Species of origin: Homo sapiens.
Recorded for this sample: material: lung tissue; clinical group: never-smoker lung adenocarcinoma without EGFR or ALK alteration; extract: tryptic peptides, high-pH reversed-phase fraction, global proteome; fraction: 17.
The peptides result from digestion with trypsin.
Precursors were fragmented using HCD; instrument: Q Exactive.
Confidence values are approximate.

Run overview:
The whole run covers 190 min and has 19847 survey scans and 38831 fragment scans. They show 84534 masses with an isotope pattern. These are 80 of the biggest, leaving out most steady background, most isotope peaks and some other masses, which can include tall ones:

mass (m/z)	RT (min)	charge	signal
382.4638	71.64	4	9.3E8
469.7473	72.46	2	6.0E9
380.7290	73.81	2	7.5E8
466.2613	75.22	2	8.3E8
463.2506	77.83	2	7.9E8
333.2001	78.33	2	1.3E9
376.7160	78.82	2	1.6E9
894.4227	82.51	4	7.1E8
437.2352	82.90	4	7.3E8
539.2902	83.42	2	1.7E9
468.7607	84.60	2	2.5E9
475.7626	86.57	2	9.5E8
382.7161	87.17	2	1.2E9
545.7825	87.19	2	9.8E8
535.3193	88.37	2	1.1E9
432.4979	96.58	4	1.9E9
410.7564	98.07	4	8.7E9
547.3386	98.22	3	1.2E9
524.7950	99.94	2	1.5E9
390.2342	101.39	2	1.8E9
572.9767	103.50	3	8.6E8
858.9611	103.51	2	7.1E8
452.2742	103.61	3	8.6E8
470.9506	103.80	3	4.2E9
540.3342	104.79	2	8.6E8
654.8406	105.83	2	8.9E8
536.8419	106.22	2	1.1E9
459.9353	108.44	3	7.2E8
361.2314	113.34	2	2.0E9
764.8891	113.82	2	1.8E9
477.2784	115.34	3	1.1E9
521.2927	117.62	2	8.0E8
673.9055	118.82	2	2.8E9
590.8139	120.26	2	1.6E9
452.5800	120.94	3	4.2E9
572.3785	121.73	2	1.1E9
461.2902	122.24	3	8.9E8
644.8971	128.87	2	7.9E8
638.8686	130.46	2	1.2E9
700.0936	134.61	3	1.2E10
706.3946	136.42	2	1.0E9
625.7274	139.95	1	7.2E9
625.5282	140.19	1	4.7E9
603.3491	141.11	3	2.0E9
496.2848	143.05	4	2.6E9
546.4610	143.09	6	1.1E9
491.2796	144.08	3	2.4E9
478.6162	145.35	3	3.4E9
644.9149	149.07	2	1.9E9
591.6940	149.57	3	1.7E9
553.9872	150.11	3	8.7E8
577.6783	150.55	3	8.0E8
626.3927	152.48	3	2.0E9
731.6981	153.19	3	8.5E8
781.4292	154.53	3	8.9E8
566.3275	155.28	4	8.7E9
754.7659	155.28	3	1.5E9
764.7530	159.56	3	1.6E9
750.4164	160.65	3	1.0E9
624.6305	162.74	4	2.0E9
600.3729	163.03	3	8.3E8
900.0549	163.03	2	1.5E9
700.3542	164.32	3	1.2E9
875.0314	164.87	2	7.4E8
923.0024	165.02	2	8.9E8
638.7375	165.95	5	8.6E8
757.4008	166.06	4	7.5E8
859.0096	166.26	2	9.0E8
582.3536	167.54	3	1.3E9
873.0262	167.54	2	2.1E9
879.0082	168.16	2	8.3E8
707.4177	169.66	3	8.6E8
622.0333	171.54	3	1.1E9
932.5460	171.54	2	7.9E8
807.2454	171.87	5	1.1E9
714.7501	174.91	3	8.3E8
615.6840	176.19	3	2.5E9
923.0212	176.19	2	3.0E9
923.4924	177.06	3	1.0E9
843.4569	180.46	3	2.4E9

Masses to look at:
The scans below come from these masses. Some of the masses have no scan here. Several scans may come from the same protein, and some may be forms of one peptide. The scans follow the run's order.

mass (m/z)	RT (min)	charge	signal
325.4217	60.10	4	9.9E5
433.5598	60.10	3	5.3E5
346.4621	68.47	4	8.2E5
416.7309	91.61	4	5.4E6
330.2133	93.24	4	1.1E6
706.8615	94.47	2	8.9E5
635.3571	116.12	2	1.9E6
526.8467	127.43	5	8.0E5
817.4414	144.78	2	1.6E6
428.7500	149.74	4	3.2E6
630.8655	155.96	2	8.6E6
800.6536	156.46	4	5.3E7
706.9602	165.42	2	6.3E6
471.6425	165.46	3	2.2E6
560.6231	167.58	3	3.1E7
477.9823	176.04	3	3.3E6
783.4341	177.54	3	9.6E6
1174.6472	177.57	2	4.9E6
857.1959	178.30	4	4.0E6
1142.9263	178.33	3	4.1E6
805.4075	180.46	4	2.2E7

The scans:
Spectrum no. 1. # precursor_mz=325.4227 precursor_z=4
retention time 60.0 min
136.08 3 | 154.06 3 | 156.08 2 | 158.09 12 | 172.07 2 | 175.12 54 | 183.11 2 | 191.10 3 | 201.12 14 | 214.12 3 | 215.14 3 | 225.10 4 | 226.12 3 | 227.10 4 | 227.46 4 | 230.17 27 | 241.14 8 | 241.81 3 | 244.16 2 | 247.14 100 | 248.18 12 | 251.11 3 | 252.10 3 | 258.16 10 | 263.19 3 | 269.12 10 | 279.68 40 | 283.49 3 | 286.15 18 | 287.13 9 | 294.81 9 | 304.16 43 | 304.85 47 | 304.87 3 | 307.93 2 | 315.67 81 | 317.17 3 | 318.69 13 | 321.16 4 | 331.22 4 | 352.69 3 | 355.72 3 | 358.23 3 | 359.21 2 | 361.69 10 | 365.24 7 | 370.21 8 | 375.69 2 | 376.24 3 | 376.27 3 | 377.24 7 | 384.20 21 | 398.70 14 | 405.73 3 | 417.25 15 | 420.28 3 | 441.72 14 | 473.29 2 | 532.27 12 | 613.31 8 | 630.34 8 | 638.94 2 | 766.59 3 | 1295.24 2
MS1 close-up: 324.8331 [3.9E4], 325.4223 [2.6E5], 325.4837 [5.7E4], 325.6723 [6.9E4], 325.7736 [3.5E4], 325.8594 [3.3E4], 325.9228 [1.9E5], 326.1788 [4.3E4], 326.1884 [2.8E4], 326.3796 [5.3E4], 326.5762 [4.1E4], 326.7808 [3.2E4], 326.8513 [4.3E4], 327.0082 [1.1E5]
What each peak is: 175.12 y1, 304.16 y2, 417.25 y3, 532.27 y4, 359.21 b1, 258.16 b2²⁺, 630.34 b3, 315.67 b3²⁺, 384.20 b4²⁺, 441.72 b5²⁺, 294.81 b5³⁺, 158.09 y1-NH3, 286.15 y2-H2O, 287.13 y2-NH3, 613.31 b3-NH3, 375.69 b4-NH3²⁺, 331.22 a1, 230.17 intact tag
Best match: [TMT6plex]-ERDHDLER
Confidence: 0.99

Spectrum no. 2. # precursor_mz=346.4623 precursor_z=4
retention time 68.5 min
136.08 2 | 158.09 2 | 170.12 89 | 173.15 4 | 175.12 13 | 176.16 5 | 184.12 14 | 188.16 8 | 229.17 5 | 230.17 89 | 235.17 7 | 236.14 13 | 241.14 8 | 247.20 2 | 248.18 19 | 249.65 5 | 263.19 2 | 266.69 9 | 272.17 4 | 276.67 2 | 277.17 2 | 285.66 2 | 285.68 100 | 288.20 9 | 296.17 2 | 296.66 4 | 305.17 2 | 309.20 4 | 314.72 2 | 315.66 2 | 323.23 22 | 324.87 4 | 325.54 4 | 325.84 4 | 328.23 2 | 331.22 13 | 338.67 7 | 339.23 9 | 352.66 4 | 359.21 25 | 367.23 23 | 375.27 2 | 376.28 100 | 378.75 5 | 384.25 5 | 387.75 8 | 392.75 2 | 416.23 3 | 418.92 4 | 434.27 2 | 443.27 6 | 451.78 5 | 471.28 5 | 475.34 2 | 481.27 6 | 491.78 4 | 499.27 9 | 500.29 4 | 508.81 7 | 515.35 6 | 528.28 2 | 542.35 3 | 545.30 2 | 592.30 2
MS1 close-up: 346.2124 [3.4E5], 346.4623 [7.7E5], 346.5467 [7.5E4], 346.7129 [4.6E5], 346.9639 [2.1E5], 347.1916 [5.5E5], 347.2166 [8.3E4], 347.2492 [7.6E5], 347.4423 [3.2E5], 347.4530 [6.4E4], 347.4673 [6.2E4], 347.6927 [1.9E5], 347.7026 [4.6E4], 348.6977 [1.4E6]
What each peak is: 376.28 y1, 266.69 y2²⁺, 323.23 y3²⁺, 387.75 y4²⁺, 451.78 y5²⁺, 508.81 y6²⁺, 367.23 b1, 184.12 b1²⁺, 481.27 b2, 241.14 b2²⁺, 305.17 b3²⁺, 515.35 y2-NH3, 314.72 y3-NH3²⁺, 378.75 y4-H2O²⁺, 443.27 y5-NH3²⁺, 500.29 y6-NH3²⁺, 592.30 b3-NH3, 296.66 b3-NH3²⁺, 339.23 a1, 230.17 intact tag
Best match: [TMT6plex]-HNQELRK[TMT6plex]
Confidence: 0.99

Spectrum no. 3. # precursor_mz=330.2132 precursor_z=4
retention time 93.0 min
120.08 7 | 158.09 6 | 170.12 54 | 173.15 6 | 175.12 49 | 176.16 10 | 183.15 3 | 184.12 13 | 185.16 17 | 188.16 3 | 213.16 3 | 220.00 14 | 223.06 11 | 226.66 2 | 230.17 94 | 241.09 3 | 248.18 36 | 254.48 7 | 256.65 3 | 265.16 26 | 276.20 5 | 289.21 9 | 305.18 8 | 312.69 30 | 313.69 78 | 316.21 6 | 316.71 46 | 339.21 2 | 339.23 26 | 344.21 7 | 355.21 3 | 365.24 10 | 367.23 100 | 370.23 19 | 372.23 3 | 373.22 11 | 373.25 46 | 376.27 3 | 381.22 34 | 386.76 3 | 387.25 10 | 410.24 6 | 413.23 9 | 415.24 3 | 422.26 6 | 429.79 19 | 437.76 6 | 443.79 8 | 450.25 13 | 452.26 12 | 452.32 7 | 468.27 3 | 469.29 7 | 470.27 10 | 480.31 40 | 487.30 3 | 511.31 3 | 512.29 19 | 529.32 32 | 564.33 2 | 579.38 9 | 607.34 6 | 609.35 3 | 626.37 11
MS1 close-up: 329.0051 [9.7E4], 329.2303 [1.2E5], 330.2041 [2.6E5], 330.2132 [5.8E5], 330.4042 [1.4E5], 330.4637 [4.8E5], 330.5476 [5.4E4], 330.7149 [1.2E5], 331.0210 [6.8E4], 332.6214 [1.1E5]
What each peak is: 175.12 y1, 529.32 y4, 265.16 y4²⁺, 626.37 y5, 313.69 y5²⁺, 370.23 y6²⁺, 367.23 b1, 184.12 b1²⁺, 480.31 b2, 579.38 b3, 443.79 b6²⁺, 158.09 y1-NH3, 415.24 y3-NH3, 511.31 y4-H2O, 512.29 y4-NH3, 256.65 y4-NH3²⁺, 609.35 y5-NH3, 305.18 y5-NH3²⁺, 339.23 a1, 452.32 a2, 185.16 int(LV-CO), 213.16 int(LV), 355.21 int(PTR), 452.26 int(PPTR), 230.17 intact tag
Best match: [TMT6plex]-HLVLPPTRR
Confidence: 0.99

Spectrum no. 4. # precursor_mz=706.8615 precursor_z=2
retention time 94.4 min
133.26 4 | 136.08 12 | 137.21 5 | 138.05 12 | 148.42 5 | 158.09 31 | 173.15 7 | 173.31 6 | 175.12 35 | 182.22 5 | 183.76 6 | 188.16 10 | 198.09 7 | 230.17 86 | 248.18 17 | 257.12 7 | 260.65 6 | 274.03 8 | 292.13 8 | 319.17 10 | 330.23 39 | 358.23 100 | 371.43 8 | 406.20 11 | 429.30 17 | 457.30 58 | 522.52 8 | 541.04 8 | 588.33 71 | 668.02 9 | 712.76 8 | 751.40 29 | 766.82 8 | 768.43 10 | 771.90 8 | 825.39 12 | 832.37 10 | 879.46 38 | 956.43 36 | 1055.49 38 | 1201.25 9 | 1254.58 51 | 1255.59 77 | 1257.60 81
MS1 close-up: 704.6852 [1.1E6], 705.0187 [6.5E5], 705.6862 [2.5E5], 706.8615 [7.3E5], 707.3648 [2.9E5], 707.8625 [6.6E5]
What each peak is: 175.12 y1, 319.17 y3, 406.20 y4, 825.39 y7, 956.43 y8, 1055.49 y9, 358.23 b1, 457.30 b2, 588.33 b3, 751.40 b4, 879.46 b5, 158.09 y1-NH3, 330.23 a1, 429.30 a2, 257.12 int(QQ), 292.13 int(YQ), 136.08 Imm-Y, 230.17 intact tag
Best match: [TMT6plex]-QVMYQQSSGR
Confidence: 0.99

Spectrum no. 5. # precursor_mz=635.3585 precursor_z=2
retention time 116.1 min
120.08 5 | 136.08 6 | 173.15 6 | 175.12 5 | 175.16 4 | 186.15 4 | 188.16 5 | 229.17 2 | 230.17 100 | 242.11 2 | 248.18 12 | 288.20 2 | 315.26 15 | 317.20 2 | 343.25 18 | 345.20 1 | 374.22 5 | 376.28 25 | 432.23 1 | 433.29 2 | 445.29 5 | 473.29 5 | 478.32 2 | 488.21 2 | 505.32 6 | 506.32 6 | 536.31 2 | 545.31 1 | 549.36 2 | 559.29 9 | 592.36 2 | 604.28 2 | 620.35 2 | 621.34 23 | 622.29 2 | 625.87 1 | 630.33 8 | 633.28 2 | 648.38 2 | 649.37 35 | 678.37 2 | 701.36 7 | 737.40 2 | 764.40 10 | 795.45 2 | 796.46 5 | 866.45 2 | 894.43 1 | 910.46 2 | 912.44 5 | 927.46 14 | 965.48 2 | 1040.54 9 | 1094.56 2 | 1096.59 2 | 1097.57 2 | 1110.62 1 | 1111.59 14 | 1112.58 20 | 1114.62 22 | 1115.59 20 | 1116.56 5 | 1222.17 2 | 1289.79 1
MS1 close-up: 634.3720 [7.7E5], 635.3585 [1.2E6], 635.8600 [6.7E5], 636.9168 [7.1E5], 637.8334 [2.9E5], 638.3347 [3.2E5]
What each peak is: 376.28 y1, 505.32 y2, 649.37 y4, 764.40 y5, 927.46 y6, 343.25 b1, 506.32 b2, 621.34 b3, 678.37 b4, 315.26 a1, 478.32 a2, 136.08 Imm-Y, 230.17 intact tag
Best match: [TMT6plex]-LYN[Deamidated]GSEK[TMT6plex]
Confidence: 0.99

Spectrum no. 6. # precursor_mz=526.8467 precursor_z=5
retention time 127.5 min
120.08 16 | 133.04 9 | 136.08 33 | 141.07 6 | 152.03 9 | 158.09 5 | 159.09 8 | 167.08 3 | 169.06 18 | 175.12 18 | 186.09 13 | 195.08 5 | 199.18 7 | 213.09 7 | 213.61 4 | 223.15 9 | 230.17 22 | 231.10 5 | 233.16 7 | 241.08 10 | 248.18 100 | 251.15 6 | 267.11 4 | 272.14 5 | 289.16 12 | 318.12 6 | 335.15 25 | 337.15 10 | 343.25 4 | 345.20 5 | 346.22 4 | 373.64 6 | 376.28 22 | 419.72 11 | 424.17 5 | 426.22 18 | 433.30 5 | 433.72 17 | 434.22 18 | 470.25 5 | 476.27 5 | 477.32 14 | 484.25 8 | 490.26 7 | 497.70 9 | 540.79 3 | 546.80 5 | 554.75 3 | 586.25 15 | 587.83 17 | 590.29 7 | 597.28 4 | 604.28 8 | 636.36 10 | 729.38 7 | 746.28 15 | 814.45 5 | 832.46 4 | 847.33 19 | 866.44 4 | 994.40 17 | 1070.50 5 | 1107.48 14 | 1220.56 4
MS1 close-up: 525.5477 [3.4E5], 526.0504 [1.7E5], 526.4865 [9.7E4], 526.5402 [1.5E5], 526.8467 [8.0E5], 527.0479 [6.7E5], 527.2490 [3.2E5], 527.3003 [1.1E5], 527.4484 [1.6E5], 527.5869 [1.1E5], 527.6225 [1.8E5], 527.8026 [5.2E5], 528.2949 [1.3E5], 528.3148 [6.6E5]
What each peak is: 175.12 y1, 289.16 y2, 426.22 y3, 213.61 y3²⁺, 586.25 y4, 746.28 y5, 373.64 y5²⁺, 847.33 y6, 424.17 y6²⁺, 994.40 y7, 497.70 y7²⁺, 1107.48 y8, 1220.56 y9, 158.09 y1-NH3, 272.14 y2-NH3, 120.08 Imm-F, 133.04 Imm-C(cam), 159.09 Imm-W, 230.17 intact tag
Best match: [TMT6plex]-GQEETPSWEHILFTC[Carbamidomethyl]C[Carbamidomethyl]HNR
Confidence: 0.99

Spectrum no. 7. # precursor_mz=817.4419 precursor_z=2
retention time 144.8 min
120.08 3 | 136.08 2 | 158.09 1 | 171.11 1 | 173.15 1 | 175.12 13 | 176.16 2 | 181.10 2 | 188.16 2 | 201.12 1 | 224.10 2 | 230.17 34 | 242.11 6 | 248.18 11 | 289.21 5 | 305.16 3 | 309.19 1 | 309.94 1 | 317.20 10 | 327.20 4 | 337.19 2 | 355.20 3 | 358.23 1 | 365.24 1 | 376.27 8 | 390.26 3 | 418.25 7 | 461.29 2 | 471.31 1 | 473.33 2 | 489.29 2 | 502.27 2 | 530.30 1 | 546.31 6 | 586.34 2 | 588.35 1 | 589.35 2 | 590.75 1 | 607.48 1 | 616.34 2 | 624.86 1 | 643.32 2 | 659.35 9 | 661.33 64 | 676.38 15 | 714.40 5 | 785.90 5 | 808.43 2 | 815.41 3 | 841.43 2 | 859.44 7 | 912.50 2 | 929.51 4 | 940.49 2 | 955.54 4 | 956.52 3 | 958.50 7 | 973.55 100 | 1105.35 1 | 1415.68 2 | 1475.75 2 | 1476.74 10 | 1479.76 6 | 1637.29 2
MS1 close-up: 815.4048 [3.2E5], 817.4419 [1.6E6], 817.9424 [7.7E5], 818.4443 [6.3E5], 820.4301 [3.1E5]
What each peak is: 175.12 y1, 676.38 y6, 973.55 y9, 659.35 y13²⁺, 317.20 b1, 418.25 b2, 489.29 b3, 546.31 b4, 661.33 b5, 859.44 b7, 958.50 b8, 158.09 y1-NH3, 305.16 y2-NH3, 955.54 y9-H2O, 956.52 y9-NH3, 643.32 b5-H2O, 841.43 b7-H2O, 940.49 b8-H2O, 289.21 a1, 390.26 a2, 461.29 a3, 808.43 p-H2O²⁺, 201.12 int(TV), 224.10 int(PGS-H2O), 242.11 int(PGS), 355.20 int(TVPG), 502.27 int(PGSLF), 120.08 Imm-F, 230.17 intact tag
Best match: [TMT6plex]-STAGDPTVPGSLFR
Confidence: 0.99

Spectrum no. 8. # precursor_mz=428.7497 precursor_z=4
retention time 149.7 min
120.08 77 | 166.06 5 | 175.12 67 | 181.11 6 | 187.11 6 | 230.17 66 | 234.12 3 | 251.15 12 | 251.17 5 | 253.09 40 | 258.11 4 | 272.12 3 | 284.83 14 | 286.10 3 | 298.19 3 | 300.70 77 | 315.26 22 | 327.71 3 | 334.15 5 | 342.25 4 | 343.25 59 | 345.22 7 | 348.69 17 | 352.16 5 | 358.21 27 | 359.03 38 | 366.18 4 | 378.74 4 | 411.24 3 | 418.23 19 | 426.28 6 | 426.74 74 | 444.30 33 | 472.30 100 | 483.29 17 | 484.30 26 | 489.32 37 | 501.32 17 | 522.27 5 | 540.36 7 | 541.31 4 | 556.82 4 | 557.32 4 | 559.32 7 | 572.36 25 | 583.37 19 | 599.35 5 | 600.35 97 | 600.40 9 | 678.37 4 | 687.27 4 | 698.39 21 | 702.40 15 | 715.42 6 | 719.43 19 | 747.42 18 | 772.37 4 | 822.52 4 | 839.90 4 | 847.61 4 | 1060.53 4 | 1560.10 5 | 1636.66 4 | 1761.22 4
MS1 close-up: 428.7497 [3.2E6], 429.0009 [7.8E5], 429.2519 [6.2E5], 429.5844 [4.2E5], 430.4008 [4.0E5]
What each peak is: 175.12 y1, 501.32 y4, 251.17 y4²⁺, 600.40 y5, 300.70 y5²⁺, 715.42 y6, 358.21 y6²⁺, 426.74 y7²⁺, 284.83 y7³⁺, 483.29 y8²⁺, 556.82 y9²⁺, 343.25 b1, 472.30 b2, 600.35 b3, 747.42 b4, 484.30 y4-NH3, 583.37 y5-NH3, 698.39 y6-NH3, 418.23 y7-NH3²⁺, 315.26 a1, 572.36 a3, 719.43 a4, 251.15 int(IH), 253.09 int(HD), 258.11 int(EQ), 272.12 int(DVG), 352.16 int(HDV), 366.18 int(IHD), 426.28 int(VGLR), 120.08 Imm-F, 230.17 intact tag, 557.32 y9²⁺ iso1
Best match: [TMT6plex]-IEQFIHDVGLRR
Confidence: 0.99

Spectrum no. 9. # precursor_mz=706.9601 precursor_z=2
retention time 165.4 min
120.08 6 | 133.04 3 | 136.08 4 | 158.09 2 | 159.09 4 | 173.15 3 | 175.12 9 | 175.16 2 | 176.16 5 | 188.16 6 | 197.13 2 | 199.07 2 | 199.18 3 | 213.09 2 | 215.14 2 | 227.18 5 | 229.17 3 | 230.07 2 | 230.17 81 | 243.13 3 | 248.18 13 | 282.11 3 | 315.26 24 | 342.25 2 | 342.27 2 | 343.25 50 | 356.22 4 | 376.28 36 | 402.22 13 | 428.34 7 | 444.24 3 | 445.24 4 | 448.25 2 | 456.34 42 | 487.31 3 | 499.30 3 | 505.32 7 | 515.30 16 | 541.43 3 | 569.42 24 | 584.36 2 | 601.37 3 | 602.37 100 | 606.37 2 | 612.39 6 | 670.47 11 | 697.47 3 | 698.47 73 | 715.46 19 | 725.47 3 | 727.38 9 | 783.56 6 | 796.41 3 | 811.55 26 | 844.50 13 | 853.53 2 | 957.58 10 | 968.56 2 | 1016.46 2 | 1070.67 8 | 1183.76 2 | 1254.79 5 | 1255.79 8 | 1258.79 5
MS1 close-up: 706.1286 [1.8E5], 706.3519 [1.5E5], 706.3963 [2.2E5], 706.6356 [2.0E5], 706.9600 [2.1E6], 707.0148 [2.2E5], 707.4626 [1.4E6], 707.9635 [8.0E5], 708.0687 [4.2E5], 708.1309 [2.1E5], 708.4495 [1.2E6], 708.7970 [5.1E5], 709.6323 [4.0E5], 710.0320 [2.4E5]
What each peak is: 376.28 y1, 505.32 y2, 602.37 y3, 715.46 y4, 844.50 y5, 957.58 y6, 1070.67 y7, 343.25 b1, 456.34 b2, 569.42 b3, 698.47 b4, 811.55 b5, 487.31 y2-H2O, 584.36 y3-H2O, 315.26 a1, 428.34 a2, 541.43 a3, 670.47 a4, 783.56 a5, 199.18 int(LL-CO), 215.14 int(LE-CO), 227.18 int(LL), 243.13 int(LE), 356.22 int(LLE), 230.17 intact tag
Best match: [TMT6plex]-LLLEIPEK[TMT6plex]
Confidence: 0.99

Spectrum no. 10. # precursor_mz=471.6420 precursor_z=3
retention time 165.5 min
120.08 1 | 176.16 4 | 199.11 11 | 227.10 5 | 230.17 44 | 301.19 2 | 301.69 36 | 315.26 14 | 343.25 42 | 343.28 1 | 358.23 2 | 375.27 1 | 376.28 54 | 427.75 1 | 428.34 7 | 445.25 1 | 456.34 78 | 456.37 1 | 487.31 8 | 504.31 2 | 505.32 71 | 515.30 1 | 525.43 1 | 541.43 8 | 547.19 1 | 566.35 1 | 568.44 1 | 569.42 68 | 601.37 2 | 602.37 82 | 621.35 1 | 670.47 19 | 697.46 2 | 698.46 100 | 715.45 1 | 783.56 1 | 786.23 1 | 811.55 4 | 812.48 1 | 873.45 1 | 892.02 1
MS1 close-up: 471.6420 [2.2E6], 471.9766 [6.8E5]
The same neutral mass as scan 9, in a different charge state and at about the same time. The peaks in common include scan 9's b2, b3, b4, b5, y1, y2, y3 and y4.
What each peak is: 376.28 y1, 505.32 y2, 602.37 y3, 301.69 y3²⁺, 715.45 y4, 358.23 y4²⁺, 343.25 b1, 456.34 b2, 569.42 b3, 698.46 b4, 811.55 b5, 487.31 y2-H2O, 315.26 a1, 428.34 a2, 541.43 a3, 670.47 a4, 783.56 a5, 199.11 int(PE-CO), 227.10 int(PE), 230.17 intact tag
Best match: [TMT6plex]-LLLEIPEK[TMT6plex]
Confidence: 0.99

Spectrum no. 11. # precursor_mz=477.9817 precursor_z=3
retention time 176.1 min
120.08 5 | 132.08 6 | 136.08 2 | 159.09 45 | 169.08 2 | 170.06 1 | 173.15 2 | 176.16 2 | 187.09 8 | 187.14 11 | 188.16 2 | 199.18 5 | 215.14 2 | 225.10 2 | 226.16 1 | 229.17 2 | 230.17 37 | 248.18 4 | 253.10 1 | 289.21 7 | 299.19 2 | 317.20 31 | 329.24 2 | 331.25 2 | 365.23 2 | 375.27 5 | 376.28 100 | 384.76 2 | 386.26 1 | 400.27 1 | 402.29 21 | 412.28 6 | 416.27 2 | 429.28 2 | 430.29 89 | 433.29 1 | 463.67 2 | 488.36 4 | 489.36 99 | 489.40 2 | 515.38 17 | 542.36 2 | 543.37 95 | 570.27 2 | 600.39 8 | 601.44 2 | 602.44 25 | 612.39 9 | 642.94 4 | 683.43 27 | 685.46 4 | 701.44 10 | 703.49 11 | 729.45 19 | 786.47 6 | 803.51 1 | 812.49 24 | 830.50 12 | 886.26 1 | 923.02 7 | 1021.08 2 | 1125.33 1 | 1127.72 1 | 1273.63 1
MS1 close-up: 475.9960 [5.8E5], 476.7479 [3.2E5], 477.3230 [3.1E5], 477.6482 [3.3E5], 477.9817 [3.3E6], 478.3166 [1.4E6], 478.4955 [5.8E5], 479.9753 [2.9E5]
What each peak is: 376.28 y1, 489.36 y2, 602.44 y3, 703.49 y4, 317.20 b1, 430.29 b2, 543.37 b3, 729.45 b4, 830.50 b5, 412.28 b2-H2O, 812.49 b5-H2O, 289.21 a1, 402.29 a2, 515.38 a3, 187.14 int(TL-CO), 215.14 int(TL), 159.09 Imm-W, 230.17 intact tag
Best match: [TMT6plex]-SLIWTLLK[TMT6plex]
Confidence: 0.99

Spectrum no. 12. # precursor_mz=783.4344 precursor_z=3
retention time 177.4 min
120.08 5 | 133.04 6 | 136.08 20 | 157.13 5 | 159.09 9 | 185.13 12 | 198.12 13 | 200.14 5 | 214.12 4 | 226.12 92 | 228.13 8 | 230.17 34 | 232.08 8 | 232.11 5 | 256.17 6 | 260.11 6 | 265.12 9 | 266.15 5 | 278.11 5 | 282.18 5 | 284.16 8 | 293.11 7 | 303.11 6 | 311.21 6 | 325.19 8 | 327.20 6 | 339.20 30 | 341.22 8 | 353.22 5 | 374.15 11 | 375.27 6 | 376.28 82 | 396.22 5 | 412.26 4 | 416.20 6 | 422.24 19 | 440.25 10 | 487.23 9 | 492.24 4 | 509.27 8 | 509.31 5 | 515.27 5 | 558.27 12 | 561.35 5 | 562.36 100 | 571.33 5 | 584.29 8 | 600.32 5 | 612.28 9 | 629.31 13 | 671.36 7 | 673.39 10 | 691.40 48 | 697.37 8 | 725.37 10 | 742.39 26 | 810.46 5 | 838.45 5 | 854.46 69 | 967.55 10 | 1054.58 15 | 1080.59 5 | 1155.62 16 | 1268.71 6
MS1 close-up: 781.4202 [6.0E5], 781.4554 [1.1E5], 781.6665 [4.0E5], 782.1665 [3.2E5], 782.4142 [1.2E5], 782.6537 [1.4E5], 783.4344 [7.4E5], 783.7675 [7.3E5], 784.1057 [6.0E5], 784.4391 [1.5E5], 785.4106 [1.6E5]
What each peak is: 376.28 y1, 562.36 y2, 691.40 y3, 854.46 y4, 967.55 y5, 1054.58 y6, 1155.62 y7, 1268.71 y8, 185.13 b2, 256.17 b3, 416.20 b4, 515.27 b5, 629.31 b6, 742.39 b7, 1080.59 b10, 673.39 y3-H2O, 612.28 b6-NH3, 725.37 b7-NH3, 838.45 b8-NH3, 157.13 a2, 198.12 int(PQ-CO), 200.14 int(NL-CO), 214.12 int(VN), 226.12 int(PQ), 228.13 int(NL), 232.08 int(AC[Carbamidomethyl]), 232.11 int(C[Carbamidomethyl]V-CO), 260.11 int(C[Carbamidomethyl]V), 265.12 int(YE-CO), 293.11 int(YE), 303.11 int(AAC[Carbamidomethyl]), 327.20 int(VNL), 339.20 int(IPQ), 341.22 int(NLI), 374.15 int(C[Carbamidomethyl]VN), 440.25 int(PQIT), 487.23 int(C[Carbamidomethyl]VNL), 133.04 Imm-C(cam), 136.08 Imm-Y, 159.09 Imm-W, 230.17 intact tag
Best match: LAAC[Carbamidomethyl]VNLIPQITSIYEWK[TMT6plex]
Confidence: 0.99

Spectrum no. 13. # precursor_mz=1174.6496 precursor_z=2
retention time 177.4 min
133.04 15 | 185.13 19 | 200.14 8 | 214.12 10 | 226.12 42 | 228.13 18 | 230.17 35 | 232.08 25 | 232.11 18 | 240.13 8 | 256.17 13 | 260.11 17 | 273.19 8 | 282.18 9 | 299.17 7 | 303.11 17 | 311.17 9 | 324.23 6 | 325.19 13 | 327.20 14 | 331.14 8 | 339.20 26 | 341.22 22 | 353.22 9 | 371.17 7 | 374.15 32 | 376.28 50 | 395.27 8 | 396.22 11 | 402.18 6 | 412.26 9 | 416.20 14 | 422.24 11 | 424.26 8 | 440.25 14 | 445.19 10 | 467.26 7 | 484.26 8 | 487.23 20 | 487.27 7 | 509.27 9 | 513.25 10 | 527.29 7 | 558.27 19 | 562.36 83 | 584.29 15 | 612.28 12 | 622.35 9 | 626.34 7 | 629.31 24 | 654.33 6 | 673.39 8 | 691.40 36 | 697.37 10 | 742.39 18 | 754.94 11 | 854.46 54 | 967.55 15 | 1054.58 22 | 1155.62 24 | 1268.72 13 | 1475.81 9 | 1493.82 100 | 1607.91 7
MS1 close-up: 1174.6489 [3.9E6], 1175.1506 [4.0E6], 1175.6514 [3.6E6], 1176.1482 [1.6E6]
Same neutral mass as scan 12, in a different charge state and at about the same time. Shared peaks include scan 12's y1, y2, y3, y4, y5, y6, y7 and y8.
What each peak is: 376.28 y1, 562.36 y2, 691.40 y3, 854.46 y4, 967.55 y5, 1054.58 y6, 1155.62 y7, 1268.72 y8, 1493.82 y10, 185.13 b2, 256.17 b3, 416.20 b4, 629.31 b6, 742.39 b7, 673.39 y3-H2O, 1475.81 y10-H2O, 612.28 b6-NH3, 200.14 int(NL-CO), 214.12 int(VN), 226.12 int(PQ), 228.13 int(NL), 232.08 int(AC[Carbamidomethyl]), 232.11 int(C[Carbamidomethyl]V-CO), 260.11 int(C[Carbamidomethyl]V), 303.11 int(AAC[Carbamidomethyl]), 324.23 int(LIP), 327.20 int(VNL), 331.14 int(AC[Carbamidomethyl]V), 339.20 int(IPQ), 341.22 int(NLI), 374.15 int(C[Carbamidomethyl]VN), 402.18 int(AAC[Carbamidomethyl]V), 440.25 int(PQIT), 445.19 int(AC[Carbamidomethyl]VN), 487.23 int(C[Carbamidomethyl]VNL), 527.29 int(PQITS), 133.04 Imm-C(cam), 230.17 intact tag
Best match: LAAC[Carbamidomethyl]VNLIPQITSIYEWK[TMT6plex]
Confidence: 0.99

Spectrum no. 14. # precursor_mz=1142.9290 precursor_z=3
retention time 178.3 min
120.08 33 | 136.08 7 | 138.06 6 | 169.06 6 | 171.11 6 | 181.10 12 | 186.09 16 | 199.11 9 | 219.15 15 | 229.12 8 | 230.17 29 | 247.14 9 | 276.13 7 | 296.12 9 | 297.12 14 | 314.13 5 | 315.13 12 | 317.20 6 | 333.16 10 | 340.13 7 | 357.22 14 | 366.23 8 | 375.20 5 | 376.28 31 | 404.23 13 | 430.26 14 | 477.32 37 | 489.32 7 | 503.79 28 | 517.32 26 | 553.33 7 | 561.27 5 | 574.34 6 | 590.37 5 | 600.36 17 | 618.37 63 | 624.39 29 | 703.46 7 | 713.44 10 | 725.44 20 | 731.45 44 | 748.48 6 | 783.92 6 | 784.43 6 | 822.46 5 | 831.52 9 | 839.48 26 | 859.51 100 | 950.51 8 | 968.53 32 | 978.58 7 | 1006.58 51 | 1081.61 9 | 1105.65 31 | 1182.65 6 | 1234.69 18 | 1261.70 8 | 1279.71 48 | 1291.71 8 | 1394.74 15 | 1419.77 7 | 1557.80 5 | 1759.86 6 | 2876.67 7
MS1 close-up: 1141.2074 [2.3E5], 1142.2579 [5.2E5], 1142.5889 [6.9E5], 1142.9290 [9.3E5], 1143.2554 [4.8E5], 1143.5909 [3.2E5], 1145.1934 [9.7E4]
What each peak is: 376.28 y1, 477.32 y2, 624.39 y3, 725.44 y4, 839.48 y5, 968.53 y6, 1081.61 y7, 1182.65 y8, 1279.71 y9, 1394.74 y10, 1557.80 y11, 1759.86 y13, 317.20 b1, 404.23 b2, 517.32 b3, 618.37 b4, 731.45 b5, 859.51 b6, 1006.58 b7, 1105.65 b8, 1234.69 b9, 1291.71 b10, 1419.77 b11, 822.46 y5-NH3, 950.51 y6-H2O, 1261.70 y9-H2O, 600.36 b4-H2O, 713.44 b5-H2O, 489.32 a3, 590.37 a4, 703.46 a5, 831.52 a6, 978.58 a7, 171.11 int(PT-CO), 181.10 int(PT-H2O), 186.09 int(GQ), 199.11 int(PT), 219.15 int(FV-CO), 229.12 int(VE), 247.14 int(FV), 276.13 int(QF), 296.12 int(DPT-H2O), 297.12 int(EGQ-H2O), 314.13 int(DPT), 315.13 int(EGQ), 333.16 int(GQF), 375.20 int(QFV), 120.08 Imm-F, 136.08 Imm-Y, 230.17 intact tag
Best match: [TMT6plex]-SSLTIQFVEGQFVDSYDPTIENTFTK[TMT6plex] selected as M+2
Confidence: 0.99

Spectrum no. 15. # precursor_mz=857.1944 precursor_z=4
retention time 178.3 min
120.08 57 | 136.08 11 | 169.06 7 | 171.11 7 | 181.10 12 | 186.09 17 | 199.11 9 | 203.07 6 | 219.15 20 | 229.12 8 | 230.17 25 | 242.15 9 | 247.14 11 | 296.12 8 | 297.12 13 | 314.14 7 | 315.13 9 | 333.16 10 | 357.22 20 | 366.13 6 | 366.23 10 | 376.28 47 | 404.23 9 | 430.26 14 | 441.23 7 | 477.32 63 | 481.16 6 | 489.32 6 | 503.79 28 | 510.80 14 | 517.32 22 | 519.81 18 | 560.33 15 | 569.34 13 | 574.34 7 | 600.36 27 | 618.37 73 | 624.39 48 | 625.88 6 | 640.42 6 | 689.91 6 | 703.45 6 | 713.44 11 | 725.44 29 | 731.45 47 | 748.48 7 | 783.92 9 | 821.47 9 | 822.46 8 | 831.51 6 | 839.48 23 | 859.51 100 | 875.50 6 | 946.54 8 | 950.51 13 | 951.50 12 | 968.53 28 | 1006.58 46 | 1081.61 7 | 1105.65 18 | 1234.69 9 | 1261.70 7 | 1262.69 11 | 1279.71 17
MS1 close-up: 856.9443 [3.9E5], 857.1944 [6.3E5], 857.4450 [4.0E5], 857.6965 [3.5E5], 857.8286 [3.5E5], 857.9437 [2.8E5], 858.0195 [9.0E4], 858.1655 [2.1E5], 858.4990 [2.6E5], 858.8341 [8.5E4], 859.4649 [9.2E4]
What each peak is: 376.28 y1, 477.32 y2, 624.39 y3, 725.44 y4, 839.48 y5, 968.53 y6, 1081.61 y7, 1279.71 y9, 404.23 b2, 517.32 b3, 618.37 b4, 731.45 b5, 859.51 b6, 1006.58 b7, 1105.65 b8, 1234.69 b9, 821.47 y5-H2O, 822.46 y5-NH3, 950.51 y6-H2O, 951.50 y6-NH3, 1261.70 y9-H2O, 1262.69 y9-NH3, 600.36 b4-H2O, 713.44 b5-H2O, 489.32 a3, 703.45 a5, 831.51 a6, 171.11 int(PT-CO), 181.10 int(PT-H2O), 186.09 int(GQ), 199.11 int(PT), 203.07 int(DS), 219.15 int(FV-CO), 229.12 int(VE), 242.15 int(IQ), 247.14 int(FV), 296.12 int(DPT-H2O), 297.12 int(EGQ-H2O), 314.14 int(DPT), 315.13 int(EGQ), 333.16 int(GQF), 366.13 int(DSY), 441.23 int(PTIE), 481.16 int(DSYD), 120.08 Imm-F, 136.08 Imm-Y, 230.17 intact tag
Best match: [TMT6plex]-SSLTIQFVEGQFVDSYDPTIENTFTK[TMT6plex] selected as M+1
Confidence: 0.99

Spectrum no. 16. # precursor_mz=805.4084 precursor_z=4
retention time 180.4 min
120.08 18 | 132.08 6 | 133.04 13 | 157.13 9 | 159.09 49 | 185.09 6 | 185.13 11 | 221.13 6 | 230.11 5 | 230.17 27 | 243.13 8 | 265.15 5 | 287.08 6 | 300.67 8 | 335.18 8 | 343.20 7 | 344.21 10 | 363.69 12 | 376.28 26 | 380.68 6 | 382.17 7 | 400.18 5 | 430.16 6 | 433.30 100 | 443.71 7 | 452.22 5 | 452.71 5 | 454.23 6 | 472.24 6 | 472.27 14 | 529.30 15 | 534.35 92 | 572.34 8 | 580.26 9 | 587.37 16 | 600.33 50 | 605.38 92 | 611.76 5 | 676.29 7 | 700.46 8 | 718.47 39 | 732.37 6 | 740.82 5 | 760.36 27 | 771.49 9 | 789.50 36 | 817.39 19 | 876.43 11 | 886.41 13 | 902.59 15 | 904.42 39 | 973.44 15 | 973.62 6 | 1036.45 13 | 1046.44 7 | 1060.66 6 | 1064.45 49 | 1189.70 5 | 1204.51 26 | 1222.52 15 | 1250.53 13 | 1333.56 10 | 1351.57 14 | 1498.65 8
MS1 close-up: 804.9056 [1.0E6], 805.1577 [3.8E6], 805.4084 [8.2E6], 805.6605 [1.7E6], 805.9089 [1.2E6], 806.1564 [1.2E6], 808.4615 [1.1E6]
What each peak is: 376.28 y1, 433.30 y2, 534.35 y3, 605.38 y4, 718.47 y5, 789.50 y6, 902.59 y7, 973.62 y8, 1060.66 y9, 1189.70 y10, 344.21 b1, 472.27 b2, 529.30 b3, 600.33 b4, 760.36 b5, 817.39 b6, 904.42 b7, 1064.45 b8, 1250.53 b9, 1351.57 b10, 1498.65 b11, 587.37 y4-H2O, 700.46 y5-H2O, 771.49 y6-H2O, 886.41 b7-H2O, 1046.44 b8-H2O, 1333.56 b10-H2O, 572.34 a4, 732.37 a5, 876.43 a7, 1036.45 a8, 157.13 int(AL-CO), 185.13 int(AL), 230.11 int(TGA), 243.13 int(LE), 343.20 int(TGAL), 120.08 Imm-F, 133.04 Imm-C(cam), 159.09 Imm-W, 230.17 intact tag
Best match: [TMT6plex]-NQGAC[Carbamidomethyl]GSC[Carbamidomethyl]WTFSTTGALESAIAIATGK[TMT6plex] selected as M+1
Confidence: 0.99

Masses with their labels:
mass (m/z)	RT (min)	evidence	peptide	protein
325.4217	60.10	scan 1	[TMT6plex]-ERDHDLER	PDE4DIP
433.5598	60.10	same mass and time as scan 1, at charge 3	[TMT6plex]-ERDHDLER	PDE4DIP
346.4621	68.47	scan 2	[TMT6plex]-HNQELRK[TMT6plex]	PDE4DIP
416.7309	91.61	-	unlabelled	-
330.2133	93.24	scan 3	[TMT6plex]-HLVLPPTRR	NT5C
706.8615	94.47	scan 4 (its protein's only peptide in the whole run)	[TMT6plex]-QVMYQQSSGR	EPDR1 (rests on one peptide)
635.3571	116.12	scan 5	[TMT6plex]-LYN[Deamidated]GSEK[TMT6plex]	OSBPL8
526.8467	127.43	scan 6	[TMT6plex]-GQEETPSWEHILFTC[Carbamidomethyl]C[Carbamidomethyl]HNR	NT5C
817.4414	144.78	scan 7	[TMT6plex]-STAGDPTVPGSLFR	COG1
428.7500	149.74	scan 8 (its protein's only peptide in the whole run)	[TMT6plex]-IEQFIHDVGLRR	PITPNM1 (rests on one peptide)
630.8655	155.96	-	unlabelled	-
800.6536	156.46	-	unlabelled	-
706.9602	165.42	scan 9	[TMT6plex]-LLLEIPEK[TMT6plex]	COG1
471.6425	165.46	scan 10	[TMT6plex]-LLLEIPEK[TMT6plex]	COG1
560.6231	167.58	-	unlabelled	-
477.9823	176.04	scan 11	[TMT6plex]-SLIWTLLK[TMT6plex]	OSBPL8
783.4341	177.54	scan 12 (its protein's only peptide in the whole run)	LAAC[Carbamidomethyl]VNLIPQITSIYEWK[TMT6plex]	CUTA (rests on one peptide)
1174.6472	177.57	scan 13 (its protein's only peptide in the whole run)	LAAC[Carbamidomethyl]VNLIPQITSIYEWK[TMT6plex]	CUTA (rests on one peptide)
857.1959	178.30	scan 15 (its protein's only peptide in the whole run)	[TMT6plex]-SSLTIQFVEGQFVDSYDPTIENTFTK[TMT6plex] selected as M+1	RHEB (rests on one peptide)
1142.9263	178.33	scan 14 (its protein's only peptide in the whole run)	[TMT6plex]-SSLTIQFVEGQFVDSYDPTIENTFTK[TMT6plex] selected as M+2	RHEB (rests on one peptide)
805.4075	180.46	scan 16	[TMT6plex]-NQGAC[Carbamidomethyl]GSC[Carbamidomethyl]WTFSTTGALESAIAIATGK[TMT6plex] selected as M+1	CTSH

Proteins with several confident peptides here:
- Scans 1 and 2: 2 peptides of Myomegalin (PDE4DIP, Q5VU43). These scans cover residues 396-402 and 515-522 of its 2346 residues.
- Scans 3 and 6: 2 peptides of 5'(3')-deoxyribonucleotidase, cytosolic type (NT5C, Q8TCD5). These scans cover residues 151-178 of its 201 residues.
- Scans 5 and 11: 2 peptides of Oxysterol-binding protein-related protein 8 (OSBPL8, Q9BZF1). These scans cover residues 101-107 and 405-412 of its 889 residues.
- Scans 7, 9 and 10: 2 peptides of Conserved oligomeric Golgi complex subunit 1 (COG1, Q8WTW3). These scans cover residues 123-130 and 942-955 of its 980 residues.